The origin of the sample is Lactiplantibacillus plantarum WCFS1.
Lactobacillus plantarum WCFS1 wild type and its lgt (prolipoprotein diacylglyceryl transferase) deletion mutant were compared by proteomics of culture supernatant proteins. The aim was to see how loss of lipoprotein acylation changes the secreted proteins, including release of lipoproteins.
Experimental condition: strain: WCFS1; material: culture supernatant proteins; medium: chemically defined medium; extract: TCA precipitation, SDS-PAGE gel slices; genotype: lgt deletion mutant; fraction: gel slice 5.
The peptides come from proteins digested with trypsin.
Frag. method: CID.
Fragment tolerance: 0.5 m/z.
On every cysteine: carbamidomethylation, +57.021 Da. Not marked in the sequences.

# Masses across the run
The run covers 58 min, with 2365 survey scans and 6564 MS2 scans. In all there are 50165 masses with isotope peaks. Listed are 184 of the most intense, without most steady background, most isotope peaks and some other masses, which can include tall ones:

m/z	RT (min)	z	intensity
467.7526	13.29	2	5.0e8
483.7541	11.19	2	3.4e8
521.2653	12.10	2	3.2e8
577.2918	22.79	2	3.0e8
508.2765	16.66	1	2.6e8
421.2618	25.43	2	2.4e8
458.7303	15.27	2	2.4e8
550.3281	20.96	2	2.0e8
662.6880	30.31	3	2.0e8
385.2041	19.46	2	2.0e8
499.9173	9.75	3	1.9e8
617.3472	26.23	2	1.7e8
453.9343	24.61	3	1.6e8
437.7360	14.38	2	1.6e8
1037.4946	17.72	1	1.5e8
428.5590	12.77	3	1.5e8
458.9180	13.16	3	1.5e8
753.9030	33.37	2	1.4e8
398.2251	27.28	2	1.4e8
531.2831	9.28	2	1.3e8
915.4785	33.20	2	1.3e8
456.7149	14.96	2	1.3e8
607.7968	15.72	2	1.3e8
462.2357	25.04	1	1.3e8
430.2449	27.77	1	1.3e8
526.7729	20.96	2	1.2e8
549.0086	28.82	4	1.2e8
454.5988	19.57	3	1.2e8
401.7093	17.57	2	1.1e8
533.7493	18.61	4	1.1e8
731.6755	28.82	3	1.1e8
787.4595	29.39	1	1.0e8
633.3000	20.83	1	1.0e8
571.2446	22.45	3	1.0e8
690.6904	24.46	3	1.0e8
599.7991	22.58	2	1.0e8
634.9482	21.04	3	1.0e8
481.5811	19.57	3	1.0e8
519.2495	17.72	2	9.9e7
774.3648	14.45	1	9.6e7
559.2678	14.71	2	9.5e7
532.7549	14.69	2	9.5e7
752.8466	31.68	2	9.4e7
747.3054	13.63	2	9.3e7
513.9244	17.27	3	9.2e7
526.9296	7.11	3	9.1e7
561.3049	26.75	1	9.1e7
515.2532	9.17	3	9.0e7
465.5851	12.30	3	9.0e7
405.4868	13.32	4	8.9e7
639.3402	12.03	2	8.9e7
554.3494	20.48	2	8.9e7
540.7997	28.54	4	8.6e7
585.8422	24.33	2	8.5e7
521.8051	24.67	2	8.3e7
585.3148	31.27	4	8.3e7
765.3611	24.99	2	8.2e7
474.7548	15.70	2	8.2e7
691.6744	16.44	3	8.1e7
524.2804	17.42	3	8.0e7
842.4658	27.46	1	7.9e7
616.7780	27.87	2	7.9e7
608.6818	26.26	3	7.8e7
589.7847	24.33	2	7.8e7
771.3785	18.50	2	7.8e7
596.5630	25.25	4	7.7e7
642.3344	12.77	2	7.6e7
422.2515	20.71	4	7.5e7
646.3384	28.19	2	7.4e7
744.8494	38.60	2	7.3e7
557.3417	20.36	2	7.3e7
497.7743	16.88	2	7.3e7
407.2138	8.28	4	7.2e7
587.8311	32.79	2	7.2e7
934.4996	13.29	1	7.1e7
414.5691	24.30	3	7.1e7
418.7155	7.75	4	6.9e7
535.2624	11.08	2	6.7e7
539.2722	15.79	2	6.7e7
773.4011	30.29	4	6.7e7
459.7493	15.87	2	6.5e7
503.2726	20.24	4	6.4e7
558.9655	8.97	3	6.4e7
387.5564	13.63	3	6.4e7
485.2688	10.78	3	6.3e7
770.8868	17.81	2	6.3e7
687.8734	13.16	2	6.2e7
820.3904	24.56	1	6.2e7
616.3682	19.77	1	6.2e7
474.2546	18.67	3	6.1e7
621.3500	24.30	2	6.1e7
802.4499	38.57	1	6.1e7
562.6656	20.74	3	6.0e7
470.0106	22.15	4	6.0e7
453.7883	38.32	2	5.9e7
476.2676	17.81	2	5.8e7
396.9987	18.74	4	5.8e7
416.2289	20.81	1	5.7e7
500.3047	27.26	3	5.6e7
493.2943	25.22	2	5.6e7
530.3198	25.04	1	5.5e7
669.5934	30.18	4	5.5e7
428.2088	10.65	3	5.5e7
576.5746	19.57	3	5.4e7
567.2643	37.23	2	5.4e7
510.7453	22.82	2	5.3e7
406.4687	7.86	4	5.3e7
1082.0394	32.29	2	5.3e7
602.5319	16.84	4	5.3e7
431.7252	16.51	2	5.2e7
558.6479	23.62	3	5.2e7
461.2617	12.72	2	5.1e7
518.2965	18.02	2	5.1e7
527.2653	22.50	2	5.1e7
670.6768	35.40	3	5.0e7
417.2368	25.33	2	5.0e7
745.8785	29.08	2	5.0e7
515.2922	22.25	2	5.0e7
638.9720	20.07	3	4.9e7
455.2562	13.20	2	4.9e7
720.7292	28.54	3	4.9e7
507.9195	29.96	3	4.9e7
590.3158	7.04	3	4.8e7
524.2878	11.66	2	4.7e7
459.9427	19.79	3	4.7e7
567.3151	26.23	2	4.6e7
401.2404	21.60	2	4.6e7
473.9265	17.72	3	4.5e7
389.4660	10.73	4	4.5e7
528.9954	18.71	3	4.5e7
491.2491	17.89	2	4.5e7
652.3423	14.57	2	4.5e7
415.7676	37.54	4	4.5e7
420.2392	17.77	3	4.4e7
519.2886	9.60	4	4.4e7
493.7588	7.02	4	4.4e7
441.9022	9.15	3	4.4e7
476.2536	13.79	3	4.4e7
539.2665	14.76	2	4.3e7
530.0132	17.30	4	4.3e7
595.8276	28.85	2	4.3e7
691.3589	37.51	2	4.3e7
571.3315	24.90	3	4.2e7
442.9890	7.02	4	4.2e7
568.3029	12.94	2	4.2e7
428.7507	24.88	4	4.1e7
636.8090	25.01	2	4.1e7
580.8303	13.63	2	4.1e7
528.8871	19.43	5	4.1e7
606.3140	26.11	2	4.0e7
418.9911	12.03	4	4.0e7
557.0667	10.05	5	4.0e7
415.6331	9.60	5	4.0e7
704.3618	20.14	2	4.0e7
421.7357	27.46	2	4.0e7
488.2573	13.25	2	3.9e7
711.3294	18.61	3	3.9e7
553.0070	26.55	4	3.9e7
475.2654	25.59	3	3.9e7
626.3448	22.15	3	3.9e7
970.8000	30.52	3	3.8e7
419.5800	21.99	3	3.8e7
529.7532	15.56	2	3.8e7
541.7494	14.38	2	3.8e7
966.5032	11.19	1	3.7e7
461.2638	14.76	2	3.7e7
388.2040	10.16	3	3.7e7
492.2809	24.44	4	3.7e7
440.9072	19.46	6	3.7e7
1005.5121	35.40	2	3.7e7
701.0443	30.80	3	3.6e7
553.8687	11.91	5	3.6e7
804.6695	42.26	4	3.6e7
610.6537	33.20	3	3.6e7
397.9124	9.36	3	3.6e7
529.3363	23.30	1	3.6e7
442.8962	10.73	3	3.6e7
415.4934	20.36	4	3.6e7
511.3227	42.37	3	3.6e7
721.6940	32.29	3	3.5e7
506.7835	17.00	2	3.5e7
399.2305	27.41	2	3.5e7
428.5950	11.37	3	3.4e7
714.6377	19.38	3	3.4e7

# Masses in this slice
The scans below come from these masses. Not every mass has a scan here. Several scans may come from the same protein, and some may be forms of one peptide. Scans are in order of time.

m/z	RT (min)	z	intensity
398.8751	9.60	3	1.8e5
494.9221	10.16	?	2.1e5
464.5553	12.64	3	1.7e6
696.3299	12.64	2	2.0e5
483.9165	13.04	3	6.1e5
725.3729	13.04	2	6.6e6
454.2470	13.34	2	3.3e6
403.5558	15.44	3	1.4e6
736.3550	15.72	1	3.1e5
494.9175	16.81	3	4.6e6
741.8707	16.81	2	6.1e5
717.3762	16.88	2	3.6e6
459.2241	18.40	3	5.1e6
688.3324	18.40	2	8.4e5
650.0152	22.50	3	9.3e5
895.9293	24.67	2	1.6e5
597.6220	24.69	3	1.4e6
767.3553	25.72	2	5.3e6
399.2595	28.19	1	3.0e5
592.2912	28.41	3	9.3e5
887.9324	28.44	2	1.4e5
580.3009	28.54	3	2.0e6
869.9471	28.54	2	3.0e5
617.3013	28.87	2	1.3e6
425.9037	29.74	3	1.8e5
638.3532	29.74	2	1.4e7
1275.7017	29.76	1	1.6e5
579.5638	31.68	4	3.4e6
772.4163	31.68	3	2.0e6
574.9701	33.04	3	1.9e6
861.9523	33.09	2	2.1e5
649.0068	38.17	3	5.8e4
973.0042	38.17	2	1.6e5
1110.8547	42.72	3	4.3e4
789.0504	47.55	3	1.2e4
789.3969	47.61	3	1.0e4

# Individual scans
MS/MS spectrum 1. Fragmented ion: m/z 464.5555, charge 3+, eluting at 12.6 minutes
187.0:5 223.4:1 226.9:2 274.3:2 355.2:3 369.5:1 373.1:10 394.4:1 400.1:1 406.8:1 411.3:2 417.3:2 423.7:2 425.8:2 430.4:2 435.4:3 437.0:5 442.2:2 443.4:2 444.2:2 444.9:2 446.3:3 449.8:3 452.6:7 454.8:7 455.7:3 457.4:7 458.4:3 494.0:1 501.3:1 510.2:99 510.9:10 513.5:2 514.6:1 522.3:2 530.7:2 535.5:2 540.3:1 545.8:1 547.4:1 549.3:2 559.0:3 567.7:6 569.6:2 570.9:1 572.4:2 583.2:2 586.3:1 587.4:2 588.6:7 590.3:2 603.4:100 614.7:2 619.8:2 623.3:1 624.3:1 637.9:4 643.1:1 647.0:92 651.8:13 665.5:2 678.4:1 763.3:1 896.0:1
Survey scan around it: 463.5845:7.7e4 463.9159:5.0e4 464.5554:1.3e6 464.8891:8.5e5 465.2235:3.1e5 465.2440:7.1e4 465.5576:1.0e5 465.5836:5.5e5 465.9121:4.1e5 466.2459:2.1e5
Fragment ions: y8^2+ 510.2, y9^2+ +D 567.7, y10^2+ +A 603.4, y11^2+ +S 647.0, b2 +VS 187.0, b4 +AD 373.1, b4-18 355.2
Sequence: VSADPSYKSYM(+15.99)K [99%]

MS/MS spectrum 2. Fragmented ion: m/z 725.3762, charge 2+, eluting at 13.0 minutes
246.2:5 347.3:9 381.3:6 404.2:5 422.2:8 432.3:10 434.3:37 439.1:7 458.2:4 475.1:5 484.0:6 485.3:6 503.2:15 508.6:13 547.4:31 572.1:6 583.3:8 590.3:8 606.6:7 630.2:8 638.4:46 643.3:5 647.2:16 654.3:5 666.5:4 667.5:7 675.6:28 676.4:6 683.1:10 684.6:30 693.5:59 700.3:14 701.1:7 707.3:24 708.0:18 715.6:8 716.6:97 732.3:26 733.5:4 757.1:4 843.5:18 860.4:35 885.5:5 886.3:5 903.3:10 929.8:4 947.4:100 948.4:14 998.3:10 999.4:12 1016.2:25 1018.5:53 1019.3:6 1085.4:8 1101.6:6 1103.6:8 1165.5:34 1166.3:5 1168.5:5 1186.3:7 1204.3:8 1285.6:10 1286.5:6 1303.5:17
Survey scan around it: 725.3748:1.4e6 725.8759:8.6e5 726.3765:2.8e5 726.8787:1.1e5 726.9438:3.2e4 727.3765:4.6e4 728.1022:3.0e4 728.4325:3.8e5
Fragment ions: y2 +VK 246.2, y3 +T 347.3, y4 +S 434.3, y5 +L 547.4, y7 +GQ 732.3, y8 +Q 860.4, y9 +S 947.4, y10 +A 1018.5, y11 +M(+15.99) 1165.5, y11^2+ 583.3, y12^2+ +Q 647.2, b4 432.3, b5 +A 503.2, b6 +S 590.3, b9 +QGQ 903.3, b11 +LS 1103.6, b13 +TV 1303.5, y8-17 843.5, y12-18^2+ 638.4, b5-18 485.3, b6-18 572.1, b7-18 700.3, b9-17 886.3, b10-18 998.3, b10-17 999.4, b11-18 1085.4, b13-18 1285.6, a4 404.2, a5 475.1, prec-18^2+ 716.6, y9 M+1 948.4, y10 M+1 1019.3, y11 M+1 1166.3
Sequence: VGQM(+15.99)ASQGQLSTVK [99%]

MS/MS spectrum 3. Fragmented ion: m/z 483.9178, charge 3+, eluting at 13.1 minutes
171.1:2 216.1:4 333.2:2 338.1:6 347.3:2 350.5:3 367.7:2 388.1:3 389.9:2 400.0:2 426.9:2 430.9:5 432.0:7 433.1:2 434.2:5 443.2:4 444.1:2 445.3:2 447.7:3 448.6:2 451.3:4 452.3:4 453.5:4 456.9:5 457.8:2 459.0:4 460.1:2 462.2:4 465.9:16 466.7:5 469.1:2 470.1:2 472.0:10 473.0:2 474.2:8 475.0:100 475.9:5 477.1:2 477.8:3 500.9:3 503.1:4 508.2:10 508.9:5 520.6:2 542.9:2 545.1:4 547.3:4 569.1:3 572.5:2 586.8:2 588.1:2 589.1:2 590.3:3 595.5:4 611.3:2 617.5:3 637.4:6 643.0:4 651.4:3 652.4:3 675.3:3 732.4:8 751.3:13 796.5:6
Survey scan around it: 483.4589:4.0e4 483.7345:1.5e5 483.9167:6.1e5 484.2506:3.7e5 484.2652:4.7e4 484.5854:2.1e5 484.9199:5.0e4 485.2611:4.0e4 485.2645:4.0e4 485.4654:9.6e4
The same neutral mass as scan 2, at another charge and at about the same time. Shared peaks include that scan's b4, b5, b6, y4, y5 and y7.
Fragment ions: y4 434.2, y5 +L 547.3, y6 +Q 675.3, y7 +G 732.4, y9^2+ +SQ 474.2, b4 432.0, b5 +A 503.1, b6 +S 590.3, b4 M+1 433.1
Sequence: VGQM(+15.99)ASQGQLSTVK [99%]

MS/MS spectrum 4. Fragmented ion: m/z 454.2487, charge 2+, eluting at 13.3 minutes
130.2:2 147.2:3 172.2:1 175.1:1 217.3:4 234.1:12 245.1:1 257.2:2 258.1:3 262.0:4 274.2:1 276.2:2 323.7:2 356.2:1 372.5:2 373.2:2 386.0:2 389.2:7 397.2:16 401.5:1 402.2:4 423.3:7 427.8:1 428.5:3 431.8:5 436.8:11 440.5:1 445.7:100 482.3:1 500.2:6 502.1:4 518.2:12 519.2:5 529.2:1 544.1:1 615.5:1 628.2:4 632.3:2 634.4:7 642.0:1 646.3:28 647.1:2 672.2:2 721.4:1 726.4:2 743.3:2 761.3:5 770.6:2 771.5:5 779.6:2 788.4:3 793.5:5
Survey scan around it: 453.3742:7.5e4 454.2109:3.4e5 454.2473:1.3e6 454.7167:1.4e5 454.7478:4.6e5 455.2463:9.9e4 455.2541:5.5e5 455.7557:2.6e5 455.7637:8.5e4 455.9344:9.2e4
Fragment ions: y1 +K 147.2, y2 +E 276.2, y3 +L 389.2, y4 +E 518.2, y5 +K 646.3, y6 +F 793.5, y6^2+ 397.2, b2 +NF 262.0, b4 +KE 519.2, b6 +LE 761.3, y2-18 258.1, y4-18 500.2, y5-18 628.2, b4-17 502.1, b6-18 743.3, a2 234.1, prec-18^2+ 445.7, y5 M+1 647.1
Sequence: NFKELEK [99%]

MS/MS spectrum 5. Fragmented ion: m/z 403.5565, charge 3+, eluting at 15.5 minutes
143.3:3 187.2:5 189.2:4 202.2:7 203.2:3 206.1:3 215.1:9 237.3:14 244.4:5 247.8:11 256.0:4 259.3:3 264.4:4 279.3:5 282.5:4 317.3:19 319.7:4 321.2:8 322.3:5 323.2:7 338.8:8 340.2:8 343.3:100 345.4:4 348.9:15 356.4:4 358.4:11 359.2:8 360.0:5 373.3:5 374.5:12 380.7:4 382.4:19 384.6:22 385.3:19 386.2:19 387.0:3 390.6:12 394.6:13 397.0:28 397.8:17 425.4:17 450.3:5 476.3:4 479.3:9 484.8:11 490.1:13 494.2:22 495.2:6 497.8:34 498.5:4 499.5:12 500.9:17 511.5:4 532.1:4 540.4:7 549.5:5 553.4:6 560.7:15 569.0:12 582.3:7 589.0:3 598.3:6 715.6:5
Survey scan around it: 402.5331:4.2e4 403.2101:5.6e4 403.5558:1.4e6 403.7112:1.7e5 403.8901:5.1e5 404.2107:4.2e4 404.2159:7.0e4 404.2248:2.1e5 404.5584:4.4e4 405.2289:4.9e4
Fragment ions: y4 494.2, y4^2+ 247.8, y7^2+ +SAD 384.6, y9^2+ +KV 497.8, b2 +TL 215.1, b3 +K 343.3, b7^2+ 358.4, b9^2+ +PS 450.3, a2 187.2, y4 M+1 495.2
Sequence: TLKVSADPSYK [98%]

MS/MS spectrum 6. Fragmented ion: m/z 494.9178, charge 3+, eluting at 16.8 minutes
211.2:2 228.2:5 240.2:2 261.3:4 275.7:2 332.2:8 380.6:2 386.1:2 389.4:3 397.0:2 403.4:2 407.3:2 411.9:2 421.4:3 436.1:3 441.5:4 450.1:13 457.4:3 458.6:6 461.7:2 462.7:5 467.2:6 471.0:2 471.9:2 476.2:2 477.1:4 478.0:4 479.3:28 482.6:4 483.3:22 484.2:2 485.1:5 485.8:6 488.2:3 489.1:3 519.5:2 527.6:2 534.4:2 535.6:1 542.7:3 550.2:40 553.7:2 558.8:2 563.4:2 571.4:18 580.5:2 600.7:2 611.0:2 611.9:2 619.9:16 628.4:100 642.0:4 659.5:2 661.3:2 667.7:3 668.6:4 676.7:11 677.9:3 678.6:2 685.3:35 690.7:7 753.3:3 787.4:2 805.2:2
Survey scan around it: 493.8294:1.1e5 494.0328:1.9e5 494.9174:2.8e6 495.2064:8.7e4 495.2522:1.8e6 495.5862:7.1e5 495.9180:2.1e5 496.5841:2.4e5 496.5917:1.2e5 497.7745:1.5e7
Fragment ions: y3 +GGK 261.3, y4 +A 332.2, y5 +F 479.3, y6 +A 550.2, y8^2+ +YQ 421.4, y11^2+ +GKD 571.4, y12^2+ +N 628.4, y13^2+ +N 685.3, b2 +LN 228.2, b7 805.2, y13-18^2+ or y13-17^2+ 676.7
Sequence: LNNGKDYQAFAGGK [99%]

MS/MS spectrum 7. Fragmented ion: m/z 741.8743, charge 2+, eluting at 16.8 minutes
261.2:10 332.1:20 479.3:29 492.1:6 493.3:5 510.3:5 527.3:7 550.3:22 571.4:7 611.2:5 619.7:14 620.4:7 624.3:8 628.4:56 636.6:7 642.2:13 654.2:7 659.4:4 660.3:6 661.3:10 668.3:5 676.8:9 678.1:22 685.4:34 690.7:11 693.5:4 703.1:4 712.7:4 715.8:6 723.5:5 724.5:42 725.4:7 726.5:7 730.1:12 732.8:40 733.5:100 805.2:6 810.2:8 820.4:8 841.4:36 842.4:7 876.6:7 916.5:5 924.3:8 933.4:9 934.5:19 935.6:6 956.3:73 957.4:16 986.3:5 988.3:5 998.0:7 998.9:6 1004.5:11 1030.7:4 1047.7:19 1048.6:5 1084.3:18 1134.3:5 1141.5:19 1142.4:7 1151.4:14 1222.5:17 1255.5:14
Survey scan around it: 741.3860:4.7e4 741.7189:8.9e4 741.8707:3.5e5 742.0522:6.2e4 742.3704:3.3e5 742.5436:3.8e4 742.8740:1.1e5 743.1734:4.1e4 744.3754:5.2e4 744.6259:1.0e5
Same neutral mass as scan 6, in a different charge state and at about the same time. The peaks in common include scan 6's b7, y3, y4, y5, y6, y11^2+, y12^2+ and y13^2+.
Fragment ions: y3 +GGK 261.2, y4 +A 332.1, y5 +F 479.3, y6 +A 550.3, y7 +Q 678.1, y8 +Y 841.4, y9 +D 956.3, y10 +K 1084.3, y11 +G 1141.5, y11^2+ 571.4, y12 +N 1255.5, y12^2+ 628.4, y13^2+ +N 685.4, b5 527.3, b6 +D 642.2, b7 +Y 805.2, b8 +Q 933.4, b9 +A 1004.5, b10 +F 1151.4, b11 +A 1222.5, y7-17 661.3, b5-17 510.3, b6-18 624.3, b9-18 986.3, prec-18^2+ 732.8, y8 M+1 842.4, y9 M+1 957.4, y11 M+1 1142.4
Sequence: LNNGKDYQAFAGGK [99%]

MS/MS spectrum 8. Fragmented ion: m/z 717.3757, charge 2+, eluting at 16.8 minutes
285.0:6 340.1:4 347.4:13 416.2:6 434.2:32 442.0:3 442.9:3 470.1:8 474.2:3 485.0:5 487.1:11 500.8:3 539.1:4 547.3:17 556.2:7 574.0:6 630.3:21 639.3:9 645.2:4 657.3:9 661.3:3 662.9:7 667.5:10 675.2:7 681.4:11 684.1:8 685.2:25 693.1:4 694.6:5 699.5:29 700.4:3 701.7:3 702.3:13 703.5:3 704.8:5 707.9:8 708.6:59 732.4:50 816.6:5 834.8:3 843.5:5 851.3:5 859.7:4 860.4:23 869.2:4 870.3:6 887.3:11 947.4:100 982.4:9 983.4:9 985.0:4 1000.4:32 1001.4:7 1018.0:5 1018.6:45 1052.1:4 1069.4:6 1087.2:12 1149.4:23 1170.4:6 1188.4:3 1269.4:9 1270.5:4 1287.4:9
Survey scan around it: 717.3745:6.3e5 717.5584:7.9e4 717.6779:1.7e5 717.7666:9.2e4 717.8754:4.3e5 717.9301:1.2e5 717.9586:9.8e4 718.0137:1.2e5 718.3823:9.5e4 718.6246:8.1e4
Against scan 3, this peptide measures about 15.99 Da lighter. Recurring here: that scan's y4, y5, y6, y7 and y9^2+. Shifted by that mass: that scan's b5 to 487.1, b6 to 574.0.
Fragment ions: y3 +TVK 347.4, y4 +S 434.2, y5 +L 547.3, y6 +Q 675.2, y7 +G 732.4, y8 +Q 860.4, y9 +S 947.4, y9^2+ 474.2, y10 +A 1018.6, y11 +M 1149.4, y12^2+ +Q 639.3, b3 +VGQ 285.0, b5 +MA 487.1, b6 +S 574.0, b7 +Q 702.3, b9 +GQ 887.3, b10 +L 1000.4, b11 +S 1087.2, b12 +T 1188.4, b13 +V 1287.4, y6-18 657.3, y8-17 843.5, y12-18^2+ 630.3, b5-17 470.1, b6-18 556.2, b7-18 684.1, b7-17 685.2, b9-18 869.2, b9-17 870.3, b10-18 982.4, b11-18 1069.4, b12-18 1170.4, b13-18 1269.4, prec-18^2+ 708.6
Sequence: VGQMASQGQLSTVK [99%]

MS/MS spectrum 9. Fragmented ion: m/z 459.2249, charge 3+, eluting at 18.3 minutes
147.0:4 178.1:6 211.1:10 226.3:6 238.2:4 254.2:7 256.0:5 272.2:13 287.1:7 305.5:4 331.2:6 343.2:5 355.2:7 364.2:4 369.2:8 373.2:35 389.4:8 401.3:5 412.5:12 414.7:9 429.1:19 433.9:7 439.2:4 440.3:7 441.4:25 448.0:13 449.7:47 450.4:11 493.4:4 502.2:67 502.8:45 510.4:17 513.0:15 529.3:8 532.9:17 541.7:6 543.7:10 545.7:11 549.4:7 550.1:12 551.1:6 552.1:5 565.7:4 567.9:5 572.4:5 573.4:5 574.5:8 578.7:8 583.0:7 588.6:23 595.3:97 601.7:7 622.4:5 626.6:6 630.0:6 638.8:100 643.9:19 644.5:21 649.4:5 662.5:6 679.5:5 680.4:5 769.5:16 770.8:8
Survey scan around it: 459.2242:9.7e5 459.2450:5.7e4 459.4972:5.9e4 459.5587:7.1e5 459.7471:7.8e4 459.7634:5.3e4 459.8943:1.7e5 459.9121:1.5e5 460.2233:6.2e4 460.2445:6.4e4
Compared with scan 1, the neutral mass is about 15.99 Da lighter. The peaks in common include scan 1's b4. Moved by the same mass, divided by the ion's charge: scan 1's y8^2+ to 502.2, y10^2+ to 595.3, y11^2+ to 638.8.
Fragment ions: y1 +K 147.0, y3 +YM 441.4, y8^2+ 502.2, y10^2+ +AD 595.3, y11^2+ +S 638.8, b4 373.2, b10^2+ 550.1, y4-18 510.4
Sequence: VSADPSYKSYMK [98%]

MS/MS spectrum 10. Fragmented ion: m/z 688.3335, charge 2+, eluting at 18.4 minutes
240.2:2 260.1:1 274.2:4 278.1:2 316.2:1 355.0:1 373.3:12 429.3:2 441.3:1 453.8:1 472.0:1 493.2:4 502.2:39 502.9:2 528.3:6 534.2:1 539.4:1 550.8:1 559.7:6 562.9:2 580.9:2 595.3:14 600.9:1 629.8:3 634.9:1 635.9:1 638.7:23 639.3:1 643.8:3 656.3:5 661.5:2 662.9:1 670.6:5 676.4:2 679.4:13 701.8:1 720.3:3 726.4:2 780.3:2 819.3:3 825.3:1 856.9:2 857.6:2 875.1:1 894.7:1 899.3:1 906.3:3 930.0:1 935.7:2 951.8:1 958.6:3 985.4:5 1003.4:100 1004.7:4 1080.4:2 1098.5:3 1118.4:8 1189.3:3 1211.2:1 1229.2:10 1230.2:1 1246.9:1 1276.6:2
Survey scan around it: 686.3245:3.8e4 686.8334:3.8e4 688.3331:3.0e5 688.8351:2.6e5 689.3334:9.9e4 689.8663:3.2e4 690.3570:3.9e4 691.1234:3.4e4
The same neutral mass as scan 9, at another charge and at about the same time. Shared peaks include scan 9's b4, y8^2+, y10^2+ and y11^2+.
Fragment ions: y4 528.3, y5 +K 656.3, y6 +Y 819.3, y7 +S 906.3, y8 +P 1003.4, y8^2+ 502.2, y9 +D 1118.4, y9^2+ 559.7, y10 +A 1189.3, y10^2+ 595.3, y11 +S 1276.6, y11^2+ 638.7, b4 373.3, b7 +PSY 720.3, b10 +KSY 1098.5, b11 +M 1229.2, y8-18 985.4, y8-18^2+ 493.2, y11-18^2+ 629.8, b3-18 240.2, prec-18^2+ 679.4, b11 M+1 1230.2
Sequence: VSADPSYKSYMK [99%]

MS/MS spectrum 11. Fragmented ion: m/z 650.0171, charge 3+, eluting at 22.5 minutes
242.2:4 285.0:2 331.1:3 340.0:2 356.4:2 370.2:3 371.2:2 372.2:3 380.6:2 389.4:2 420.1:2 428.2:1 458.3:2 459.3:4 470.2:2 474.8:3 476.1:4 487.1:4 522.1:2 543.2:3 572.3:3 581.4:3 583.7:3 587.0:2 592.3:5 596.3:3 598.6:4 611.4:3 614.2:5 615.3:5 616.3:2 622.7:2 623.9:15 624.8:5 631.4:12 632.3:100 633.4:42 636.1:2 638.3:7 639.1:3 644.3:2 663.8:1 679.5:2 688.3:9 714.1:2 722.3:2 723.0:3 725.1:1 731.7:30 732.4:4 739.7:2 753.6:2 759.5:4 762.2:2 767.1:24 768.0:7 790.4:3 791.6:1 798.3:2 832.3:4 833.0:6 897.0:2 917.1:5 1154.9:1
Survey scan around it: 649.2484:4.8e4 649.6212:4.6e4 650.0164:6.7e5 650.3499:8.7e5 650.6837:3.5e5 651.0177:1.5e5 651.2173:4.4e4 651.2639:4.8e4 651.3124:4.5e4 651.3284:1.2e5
Relative to scan 8, the neutral mass is about 514.29 Da heavier. The peaks in common include that scan's b3 and b5. Moved by the same mass, divided by the ion's charge: scan 8's y9^2+ to 731.7 (y14^2+ here).
Fragment ions: y4 420.1, y9^2+ 474.8, y12^2+ +GQL 623.9, y13^2+ +Q 688.3, y14^2+ +S 731.7, y15^2+ +A 767.1, b3 +VGQ 285.0, b5 +MA 487.1, b8 +SQG 759.5, b5-17 470.2
Sequence: VGQMASQGQLSTVKLTSGR [99%]

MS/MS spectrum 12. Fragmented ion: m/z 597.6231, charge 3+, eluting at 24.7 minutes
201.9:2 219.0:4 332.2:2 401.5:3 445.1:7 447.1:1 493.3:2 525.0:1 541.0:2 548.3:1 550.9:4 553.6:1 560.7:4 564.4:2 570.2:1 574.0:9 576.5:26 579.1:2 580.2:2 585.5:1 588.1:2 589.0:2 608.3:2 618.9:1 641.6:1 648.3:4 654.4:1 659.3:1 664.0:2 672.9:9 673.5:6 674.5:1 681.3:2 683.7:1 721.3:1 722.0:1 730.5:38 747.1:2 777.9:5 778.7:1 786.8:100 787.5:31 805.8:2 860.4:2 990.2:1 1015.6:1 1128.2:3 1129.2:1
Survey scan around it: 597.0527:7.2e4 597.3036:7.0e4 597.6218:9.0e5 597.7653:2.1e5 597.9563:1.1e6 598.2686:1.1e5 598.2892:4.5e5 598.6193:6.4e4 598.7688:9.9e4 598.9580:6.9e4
Fragment ions: y5 445.1, y8^2+ +KLD 401.5, y12^2+ 608.3, y13^2+ +E 672.9, y14^2+ +D 730.5, y15^2+ +L 786.8, y16^3+ +M(+15.99) 574.0, b2 +AM(+15.99) 219.0, b3 +L 332.2, b5 +DE 576.5, y15-18^2+ 777.9
Sequence: AM(+15.99)LDEDDALKLDGPSGK [99%]

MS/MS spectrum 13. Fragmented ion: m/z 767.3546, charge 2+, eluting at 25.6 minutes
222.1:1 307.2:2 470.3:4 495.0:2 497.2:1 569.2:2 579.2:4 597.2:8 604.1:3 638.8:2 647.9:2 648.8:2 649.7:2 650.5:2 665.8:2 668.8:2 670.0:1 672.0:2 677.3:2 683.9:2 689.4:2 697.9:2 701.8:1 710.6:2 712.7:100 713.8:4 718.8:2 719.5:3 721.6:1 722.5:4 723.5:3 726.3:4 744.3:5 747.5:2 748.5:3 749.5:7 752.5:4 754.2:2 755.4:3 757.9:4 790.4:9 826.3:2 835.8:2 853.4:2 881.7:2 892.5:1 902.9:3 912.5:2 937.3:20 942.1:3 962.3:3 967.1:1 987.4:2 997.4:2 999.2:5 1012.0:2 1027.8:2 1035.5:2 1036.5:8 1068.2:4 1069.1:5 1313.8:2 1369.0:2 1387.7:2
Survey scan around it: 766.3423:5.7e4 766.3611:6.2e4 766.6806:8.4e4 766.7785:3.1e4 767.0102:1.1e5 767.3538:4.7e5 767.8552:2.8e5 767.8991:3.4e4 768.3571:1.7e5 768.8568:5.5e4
Fragment ions: y6 604.1, y8 +AD 790.4, y9 +F 937.3, y10 +V 1036.5, b6 597.2, b7 +F 744.3, b6-18 579.2, b7-18 726.3, a4 307.2, a5 470.3, a6 569.2
Sequence: GYGGYVFADGNTNAK [99%]

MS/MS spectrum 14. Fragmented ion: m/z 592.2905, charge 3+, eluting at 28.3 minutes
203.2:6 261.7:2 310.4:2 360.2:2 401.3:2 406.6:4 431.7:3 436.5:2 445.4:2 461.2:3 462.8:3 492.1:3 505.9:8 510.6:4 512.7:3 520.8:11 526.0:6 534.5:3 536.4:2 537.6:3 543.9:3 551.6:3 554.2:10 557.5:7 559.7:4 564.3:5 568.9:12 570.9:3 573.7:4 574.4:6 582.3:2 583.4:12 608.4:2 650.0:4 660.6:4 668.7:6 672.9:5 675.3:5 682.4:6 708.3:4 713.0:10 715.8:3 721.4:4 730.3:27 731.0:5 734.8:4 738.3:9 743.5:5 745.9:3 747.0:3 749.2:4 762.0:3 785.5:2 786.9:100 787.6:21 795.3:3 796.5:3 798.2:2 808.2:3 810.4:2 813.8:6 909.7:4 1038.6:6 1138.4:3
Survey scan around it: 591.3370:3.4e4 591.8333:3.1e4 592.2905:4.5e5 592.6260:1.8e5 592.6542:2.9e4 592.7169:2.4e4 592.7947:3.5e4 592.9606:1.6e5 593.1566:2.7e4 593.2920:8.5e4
Relative to scan 12, the neutral mass is about 16.00 Da lighter. Shared peaks include that scan's y5, y8^2+, y13^2+ and y14^2+. Shifted by that mass, divided by the ion's charge: that scan's b2 to 203.2, y16^3+ to 568.9.
Fragment ions: y5 445.4, y8^2+ +KLD 401.3, y13^2+ 672.9, y14^2+ +D 730.3, y16^3+ +ML 568.9, b2 +AM 203.2, b6 675.3
Sequence: AMLDEDDALKLDGPSGK [99%]

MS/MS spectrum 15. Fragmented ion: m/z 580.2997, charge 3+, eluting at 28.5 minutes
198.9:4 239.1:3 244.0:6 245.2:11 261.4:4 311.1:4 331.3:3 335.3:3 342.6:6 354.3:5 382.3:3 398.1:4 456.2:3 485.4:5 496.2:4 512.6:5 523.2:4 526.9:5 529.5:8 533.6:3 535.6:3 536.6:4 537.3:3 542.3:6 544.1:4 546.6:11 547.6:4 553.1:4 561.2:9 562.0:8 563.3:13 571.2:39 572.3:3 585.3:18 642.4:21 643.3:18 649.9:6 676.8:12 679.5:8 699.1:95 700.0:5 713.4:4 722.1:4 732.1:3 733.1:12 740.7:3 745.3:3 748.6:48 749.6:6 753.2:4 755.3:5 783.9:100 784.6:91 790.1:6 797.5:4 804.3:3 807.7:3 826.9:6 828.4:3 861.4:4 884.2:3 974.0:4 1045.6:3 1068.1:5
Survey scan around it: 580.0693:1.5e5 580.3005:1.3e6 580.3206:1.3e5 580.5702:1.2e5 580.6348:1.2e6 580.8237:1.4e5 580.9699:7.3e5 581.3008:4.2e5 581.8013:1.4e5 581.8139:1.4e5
Fragment ions: y7 828.4, y10^2+ +GPW 585.3, y12^2+ +ID 699.1, y13^2+ +V 748.6, y14^2+ +A 783.9, y15^3+ +A 546.6, b3 +TAA 244.0, b6 +VID 571.2, b14^2+ 733.1, y11^2+ or b13-18^2+ 642.4, b6 M+1 572.3
Sequence: TAAVIDGPWM(+15.99)AATYKK [90%]

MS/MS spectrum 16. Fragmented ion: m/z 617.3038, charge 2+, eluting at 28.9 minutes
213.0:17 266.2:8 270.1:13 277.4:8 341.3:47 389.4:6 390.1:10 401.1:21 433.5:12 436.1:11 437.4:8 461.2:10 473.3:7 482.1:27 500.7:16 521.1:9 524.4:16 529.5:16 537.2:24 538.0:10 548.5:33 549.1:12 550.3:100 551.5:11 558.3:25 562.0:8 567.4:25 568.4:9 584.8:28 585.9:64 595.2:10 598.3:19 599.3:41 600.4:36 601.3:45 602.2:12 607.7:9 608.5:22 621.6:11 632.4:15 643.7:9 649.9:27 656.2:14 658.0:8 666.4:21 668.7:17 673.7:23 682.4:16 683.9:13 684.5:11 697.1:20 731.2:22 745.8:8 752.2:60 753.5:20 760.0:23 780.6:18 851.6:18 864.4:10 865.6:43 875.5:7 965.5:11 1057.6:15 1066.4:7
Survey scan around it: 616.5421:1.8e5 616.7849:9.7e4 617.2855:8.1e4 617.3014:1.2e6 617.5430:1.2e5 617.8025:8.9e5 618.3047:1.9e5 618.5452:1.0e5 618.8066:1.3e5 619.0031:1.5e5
Fragment ions: y4 550.3, y6 +MA 752.2, y7 +L 865.6, y7^2+ 433.5, b3 +GPD 270.1, b5 +VL 482.1, b7 +MA 684.5, y3-17 436.1, b6-18 595.2, prec-18^2+ 608.5, y4 M+1 551.5
Sequence: GPDVLMAPYDR [98%]

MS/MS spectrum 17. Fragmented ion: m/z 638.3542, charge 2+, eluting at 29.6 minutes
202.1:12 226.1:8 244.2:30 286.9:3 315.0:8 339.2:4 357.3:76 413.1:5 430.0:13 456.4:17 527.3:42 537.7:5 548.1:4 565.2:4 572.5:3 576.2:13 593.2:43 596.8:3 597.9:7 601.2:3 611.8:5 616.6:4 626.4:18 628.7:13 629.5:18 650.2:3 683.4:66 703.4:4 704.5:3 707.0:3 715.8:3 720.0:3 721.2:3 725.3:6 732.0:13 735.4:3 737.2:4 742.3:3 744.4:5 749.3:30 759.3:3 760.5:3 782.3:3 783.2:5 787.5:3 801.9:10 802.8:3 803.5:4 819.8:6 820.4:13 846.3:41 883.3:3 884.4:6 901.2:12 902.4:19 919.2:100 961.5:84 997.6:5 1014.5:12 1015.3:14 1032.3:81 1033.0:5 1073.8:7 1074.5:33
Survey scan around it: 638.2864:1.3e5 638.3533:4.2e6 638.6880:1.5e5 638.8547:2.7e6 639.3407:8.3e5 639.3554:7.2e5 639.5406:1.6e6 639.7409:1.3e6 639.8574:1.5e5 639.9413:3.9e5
Fragment ions: y2 +PK 244.2, y3 +L 357.3, y4 +V 456.4, y5 +A 527.3, y6 +V 626.4, y7 +G 683.4, y8 +Y 846.3, y9 +D 961.5, y10 +I 1074.5, y10^2+ 537.7, b2 +SN 202.1, b3 +I 315.0, b4 +D 430.0, b5 +Y 593.2, b6 +G 650.2, b7 +V 749.3, b8 +A 820.4, b9 +V 919.2, b10 +L 1032.3, y2-18 226.1, y3-18 339.2, b4-17 413.1, b5-17 576.2, b8-17 803.5, b9-18 901.2, b9-17 902.4, b10-18 1014.5, b10-17 1015.3, a5 565.2, prec-18^2+ 629.5
Sequence: SNIDYGVAVLPK [99%]

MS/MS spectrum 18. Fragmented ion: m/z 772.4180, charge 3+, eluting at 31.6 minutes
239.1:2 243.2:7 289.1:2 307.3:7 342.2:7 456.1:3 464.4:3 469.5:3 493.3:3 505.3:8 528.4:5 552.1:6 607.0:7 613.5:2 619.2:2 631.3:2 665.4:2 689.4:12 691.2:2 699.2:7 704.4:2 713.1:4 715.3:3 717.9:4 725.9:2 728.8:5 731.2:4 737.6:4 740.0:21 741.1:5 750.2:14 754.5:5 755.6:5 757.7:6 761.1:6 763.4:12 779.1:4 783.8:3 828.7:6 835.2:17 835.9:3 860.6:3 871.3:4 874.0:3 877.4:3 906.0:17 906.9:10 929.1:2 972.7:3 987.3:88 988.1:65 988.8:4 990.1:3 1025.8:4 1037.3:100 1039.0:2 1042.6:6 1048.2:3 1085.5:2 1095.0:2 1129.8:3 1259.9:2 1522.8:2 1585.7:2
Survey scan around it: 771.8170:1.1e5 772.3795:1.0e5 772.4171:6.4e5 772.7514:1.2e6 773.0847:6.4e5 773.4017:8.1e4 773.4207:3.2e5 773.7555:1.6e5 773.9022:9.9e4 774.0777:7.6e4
Fragment ions: y5 715.3, y8 +DVL 1042.6, y9 +S 1129.8, y14^2+ 835.2, y16^2+ +AA 906.0, y17^2+ +Y 987.3, y18^2+ +V 1037.3, b2 +NK 243.2, b3 +V 342.2, b4 +Y 505.3
Sequence: NKVYAAPVTIESDVLYYNKK [99%]

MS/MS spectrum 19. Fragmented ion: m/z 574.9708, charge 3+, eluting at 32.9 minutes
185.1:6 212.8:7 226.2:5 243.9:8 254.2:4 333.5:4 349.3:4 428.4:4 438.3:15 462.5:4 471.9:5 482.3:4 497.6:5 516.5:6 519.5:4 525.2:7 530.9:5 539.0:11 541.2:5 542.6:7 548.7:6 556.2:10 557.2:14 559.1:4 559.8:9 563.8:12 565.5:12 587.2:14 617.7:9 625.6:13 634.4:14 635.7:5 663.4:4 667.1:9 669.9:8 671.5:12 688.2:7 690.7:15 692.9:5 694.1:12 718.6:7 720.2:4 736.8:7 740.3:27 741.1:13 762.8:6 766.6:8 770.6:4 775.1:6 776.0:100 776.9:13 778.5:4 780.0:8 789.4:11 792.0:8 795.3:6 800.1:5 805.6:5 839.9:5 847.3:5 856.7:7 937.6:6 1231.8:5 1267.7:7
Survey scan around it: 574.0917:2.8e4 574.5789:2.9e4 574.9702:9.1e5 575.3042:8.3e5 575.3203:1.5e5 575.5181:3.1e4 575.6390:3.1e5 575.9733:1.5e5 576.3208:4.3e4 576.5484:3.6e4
Compared with scan 15, the neutral mass is about 15.99 Da lighter. Shared peaks include scan 15's b3. Moved by the same mass, divided by the ion's charge: scan 15's y12^2+ to 690.7, y13^2+ to 740.3, y14^2+ to 776.0.
Fragment ions: y4 539.0, y12^2+ 690.7, y13^2+ +V 740.3, y14^2+ +A 776.0, b3 +TAA 243.9, b11^2+ 557.2, y11-17^2+ or y11-18^2+ 625.6, y11^2+ or b13-18^2+ 634.4
Sequence: TAAVIDGPWMAATYKK [90%]

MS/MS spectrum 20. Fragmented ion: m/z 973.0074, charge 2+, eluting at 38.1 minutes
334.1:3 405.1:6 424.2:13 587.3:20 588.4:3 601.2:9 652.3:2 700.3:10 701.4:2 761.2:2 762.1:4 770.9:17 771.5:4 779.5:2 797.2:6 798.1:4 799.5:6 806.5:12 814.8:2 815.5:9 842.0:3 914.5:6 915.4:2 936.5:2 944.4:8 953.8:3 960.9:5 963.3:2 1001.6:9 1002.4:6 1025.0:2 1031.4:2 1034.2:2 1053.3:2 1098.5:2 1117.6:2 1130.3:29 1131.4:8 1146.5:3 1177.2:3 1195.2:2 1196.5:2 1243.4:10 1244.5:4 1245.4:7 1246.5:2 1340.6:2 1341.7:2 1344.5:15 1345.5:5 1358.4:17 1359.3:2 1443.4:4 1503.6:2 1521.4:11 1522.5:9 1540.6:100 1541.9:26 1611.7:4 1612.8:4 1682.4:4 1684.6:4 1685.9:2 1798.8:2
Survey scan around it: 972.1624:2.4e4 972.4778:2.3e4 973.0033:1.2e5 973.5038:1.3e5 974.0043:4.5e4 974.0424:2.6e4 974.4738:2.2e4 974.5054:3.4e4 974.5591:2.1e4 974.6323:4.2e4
Fragment ions: y3 +YNK 424.2, y4 +Y 587.3, y5 +L 700.3, y6 +V 799.5, y7 +D 914.5, y8 +S 1001.6, y9 +E 1130.3, y10 +I 1243.4, y11 +T 1344.5, y13 +PV 1540.6, y13^2+ 770.9, y14 +A 1611.7, y14^2+ 806.5, y15^2+ +A 842.0, b3 +VYA 334.1, b4 +A 405.1, b6 +PV 601.2, b8 +TI 815.5, b9 +E 944.4, b10 +S 1031.4, b11 +D 1146.5, b12 +V 1245.4, b13 +L 1358.4, b16 +YYN 1798.8, b13-18 1340.6, b14-18 1503.6, y4 M+1 588.4, y5 M+1 701.4, y7 M+1 915.4, y9 M+1 1131.4, y10 M+1 1244.5, b12 M+1 1246.5, b13-18 M+1 1341.7, y11 M+1 1345.5, b13 M+1 1359.3, y14 M+1 1612.8
Sequence: VYAAPVTIESDVLYYNK [99%]

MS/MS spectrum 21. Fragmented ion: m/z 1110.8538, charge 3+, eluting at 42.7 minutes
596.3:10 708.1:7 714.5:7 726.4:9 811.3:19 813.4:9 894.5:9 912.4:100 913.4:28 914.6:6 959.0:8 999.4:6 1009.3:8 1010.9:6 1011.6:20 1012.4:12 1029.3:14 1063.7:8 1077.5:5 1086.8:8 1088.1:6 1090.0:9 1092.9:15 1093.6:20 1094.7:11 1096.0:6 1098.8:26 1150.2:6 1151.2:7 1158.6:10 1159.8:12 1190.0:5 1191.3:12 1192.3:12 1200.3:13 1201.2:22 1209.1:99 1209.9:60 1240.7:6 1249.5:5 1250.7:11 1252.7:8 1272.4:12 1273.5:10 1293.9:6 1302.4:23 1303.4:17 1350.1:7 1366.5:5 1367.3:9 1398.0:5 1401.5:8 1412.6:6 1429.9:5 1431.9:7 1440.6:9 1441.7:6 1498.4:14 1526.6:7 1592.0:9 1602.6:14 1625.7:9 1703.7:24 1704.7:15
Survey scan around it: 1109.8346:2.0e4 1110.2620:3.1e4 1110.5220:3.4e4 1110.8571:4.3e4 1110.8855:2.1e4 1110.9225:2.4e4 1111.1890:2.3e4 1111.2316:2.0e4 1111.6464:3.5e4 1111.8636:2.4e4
Fragment ions: y5 596.3, y7 +SQ 811.3, y10 +FVT 1158.6, y12 +EN 1401.5, y14 +SN 1602.6, y15 +T 1703.7, y17^2+ +NV 959.0, y23^2+ 1302.4, y26^2+ +TKY 1498.4, b5 726.4, b7 +WP 1009.3, b11 1412.6, b12 +N 1526.6, b13 +V 1625.7, b13^2+ 813.4, b17^2+ 1029.3, b23^2+ 1367.3, b24^2+ +F 1440.6, b27^2+ +TSN 1592.0, b21-18^2+ 1250.7, y8 or b6 912.4, y22^2+ or b20^2+ 1209.1, y15 M+1 1704.7
Sequence: WFTKYWPSGMQNVTSNENFVTSQFTSNK at M+2 [95%]

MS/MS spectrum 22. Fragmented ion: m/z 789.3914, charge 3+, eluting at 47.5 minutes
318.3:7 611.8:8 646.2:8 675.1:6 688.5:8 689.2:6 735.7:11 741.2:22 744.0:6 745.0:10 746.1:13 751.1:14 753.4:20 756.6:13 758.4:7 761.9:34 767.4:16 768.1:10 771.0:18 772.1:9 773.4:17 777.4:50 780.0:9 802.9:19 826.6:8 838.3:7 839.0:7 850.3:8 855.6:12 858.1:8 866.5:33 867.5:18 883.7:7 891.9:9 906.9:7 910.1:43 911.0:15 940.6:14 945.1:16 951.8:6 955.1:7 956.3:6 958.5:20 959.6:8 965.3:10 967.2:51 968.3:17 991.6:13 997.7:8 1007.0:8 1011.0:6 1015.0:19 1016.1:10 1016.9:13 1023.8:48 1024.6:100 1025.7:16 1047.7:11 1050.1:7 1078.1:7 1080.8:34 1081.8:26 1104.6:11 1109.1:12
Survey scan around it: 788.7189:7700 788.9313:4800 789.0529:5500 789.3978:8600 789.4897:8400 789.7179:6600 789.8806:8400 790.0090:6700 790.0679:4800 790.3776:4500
Fragment ions: y8 1104.6, y11^2+ +GLT 688.5, y12^2+ +E 753.4, y14^2+ +AV 838.3, y15^2+ +G 866.5, y16^2+ +S 910.1, y17^2+ +N 967.2, y18^2+ +N 1023.8, y19^2+ +L 1080.8, y20^2+ +G 1109.1, b3 +M(+15.99)GL 318.3, y12-18^2+ 744.0, b19-18^2+ 1050.1
Sequence: M(+15.99)GLNNSGAVEGLTYMTKWFTK at M+2 [85%]; alternatively M(+15.99)GLNN(+0.98)SGAVEGLTYMTKWFTK at M+1 [5%]; alternatively M(+15.99)GLN(+0.98)NSGAVEGLTYMTKWFTK at M+1 [5%]

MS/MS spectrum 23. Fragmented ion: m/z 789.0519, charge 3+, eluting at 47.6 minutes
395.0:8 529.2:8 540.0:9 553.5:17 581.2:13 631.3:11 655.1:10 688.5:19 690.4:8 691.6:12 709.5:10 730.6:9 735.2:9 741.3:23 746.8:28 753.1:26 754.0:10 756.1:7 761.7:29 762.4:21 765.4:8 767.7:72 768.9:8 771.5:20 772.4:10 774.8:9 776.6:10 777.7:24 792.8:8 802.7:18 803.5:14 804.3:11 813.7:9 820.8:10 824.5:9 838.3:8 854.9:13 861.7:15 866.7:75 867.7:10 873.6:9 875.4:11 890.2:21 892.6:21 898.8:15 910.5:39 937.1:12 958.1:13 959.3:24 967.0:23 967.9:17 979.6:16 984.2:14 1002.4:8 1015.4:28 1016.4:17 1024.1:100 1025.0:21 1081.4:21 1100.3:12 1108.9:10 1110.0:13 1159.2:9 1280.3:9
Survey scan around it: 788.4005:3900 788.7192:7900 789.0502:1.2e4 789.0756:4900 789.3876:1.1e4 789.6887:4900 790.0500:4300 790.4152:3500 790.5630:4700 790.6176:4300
Fragment ions: y4 581.2, y5 +K 709.5, y11^2+ 688.5, y12^2+ +E 753.1, y13^2+ +V 802.7, y14^2+ +A 838.3, y15^2+ +G 866.7, y17^2+ +NS 967.0, y18^2+ +N 1024.1, b7 690.4, b17^2+ 892.6, b5-17 529.2
Sequence: M(+15.99)GLNNSGAVEGLTYMTKWFTK at M+1 [50%]; alternatively M(+15.99)GLN(+0.98)NSGAVEGLTYMTKWFTK [15%]

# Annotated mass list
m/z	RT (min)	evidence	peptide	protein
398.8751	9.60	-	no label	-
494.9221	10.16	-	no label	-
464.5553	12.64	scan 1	VSADPSYKSYM(+15.99)K	mdxE
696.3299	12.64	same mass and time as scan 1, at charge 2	VSADPSYKSYM(+15.99)K	mdxE
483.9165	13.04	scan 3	VGQM(+15.99)ASQGQLSTVK	mdxE
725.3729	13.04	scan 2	VGQM(+15.99)ASQGQLSTVK	mdxE
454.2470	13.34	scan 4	NFKELEK	mdxE
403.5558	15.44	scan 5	TLKVSADPSYK	mdxE
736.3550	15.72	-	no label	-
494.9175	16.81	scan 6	LNNGKDYQAFAGGK	mdxE
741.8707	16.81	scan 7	LNNGKDYQAFAGGK	mdxE
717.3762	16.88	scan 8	VGQMASQGQLSTVK	mdxE
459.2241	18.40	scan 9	VSADPSYKSYMK	mdxE
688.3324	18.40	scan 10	VSADPSYKSYMK	mdxE
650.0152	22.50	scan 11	VGQMASQGQLSTVKLTSGR	mdxE
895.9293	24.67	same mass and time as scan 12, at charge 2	AM(+15.99)LDEDDALKLDGPSGK	mdxE
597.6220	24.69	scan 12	AM(+15.99)LDEDDALKLDGPSGK	mdxE
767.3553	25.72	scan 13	GYGGYVFADGNTNAK	mdxE
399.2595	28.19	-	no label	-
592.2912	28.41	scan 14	AMLDEDDALKLDGPSGK	mdxE
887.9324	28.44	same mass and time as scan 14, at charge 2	AMLDEDDALKLDGPSGK	mdxE
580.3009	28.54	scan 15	TAAVIDGPWM(+15.99)AATYKK	mdxE
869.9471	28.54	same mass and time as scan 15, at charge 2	TAAVIDGPWM(+15.99)AATYKK	mdxE
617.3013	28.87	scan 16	GPDVLMAPYDR	mdxE
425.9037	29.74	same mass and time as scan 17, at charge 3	SNIDYGVAVLPK	mdxE
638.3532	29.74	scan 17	SNIDYGVAVLPK	mdxE
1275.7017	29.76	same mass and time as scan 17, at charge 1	SNIDYGVAVLPK	mdxE
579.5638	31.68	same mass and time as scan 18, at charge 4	NKVYAAPVTIESDVLYYNKK	mdxE
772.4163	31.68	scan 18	NKVYAAPVTIESDVLYYNKK	mdxE
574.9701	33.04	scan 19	TAAVIDGPWMAATYKK	mdxE
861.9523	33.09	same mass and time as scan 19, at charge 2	TAAVIDGPWMAATYKK	mdxE
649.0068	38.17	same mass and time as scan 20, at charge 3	VYAAPVTIESDVLYYNK	mdxE
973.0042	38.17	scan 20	VYAAPVTIESDVLYYNK	mdxE
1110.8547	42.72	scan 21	WFTKYWPSGMQNVTSNENFVTSQFTSNK at M+2	mdxE
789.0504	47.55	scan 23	M(+15.99)GLNNSGAVEGLTYMTKWFTK at M+1 (uncertain)	mdxE, if the peptide is right
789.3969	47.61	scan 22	M(+15.99)GLNNSGAVEGLTYMTKWFTK at M+2	mdxE

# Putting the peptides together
- Scans 1, 2, 3, 4, 5, 6, 7, 8, 9, 10, 11, 12, 13, 14, 15, 16, 17, 18, 19, 20, 21 and 22: 15 peptides of Maltodextrin-binding protein (mdxE, F9USY7). These scans cover residues 38-52, 72-118, 131-150, 158-164, 199-213 and 215-301 of its 417 residues. Scan 23 may belong here too.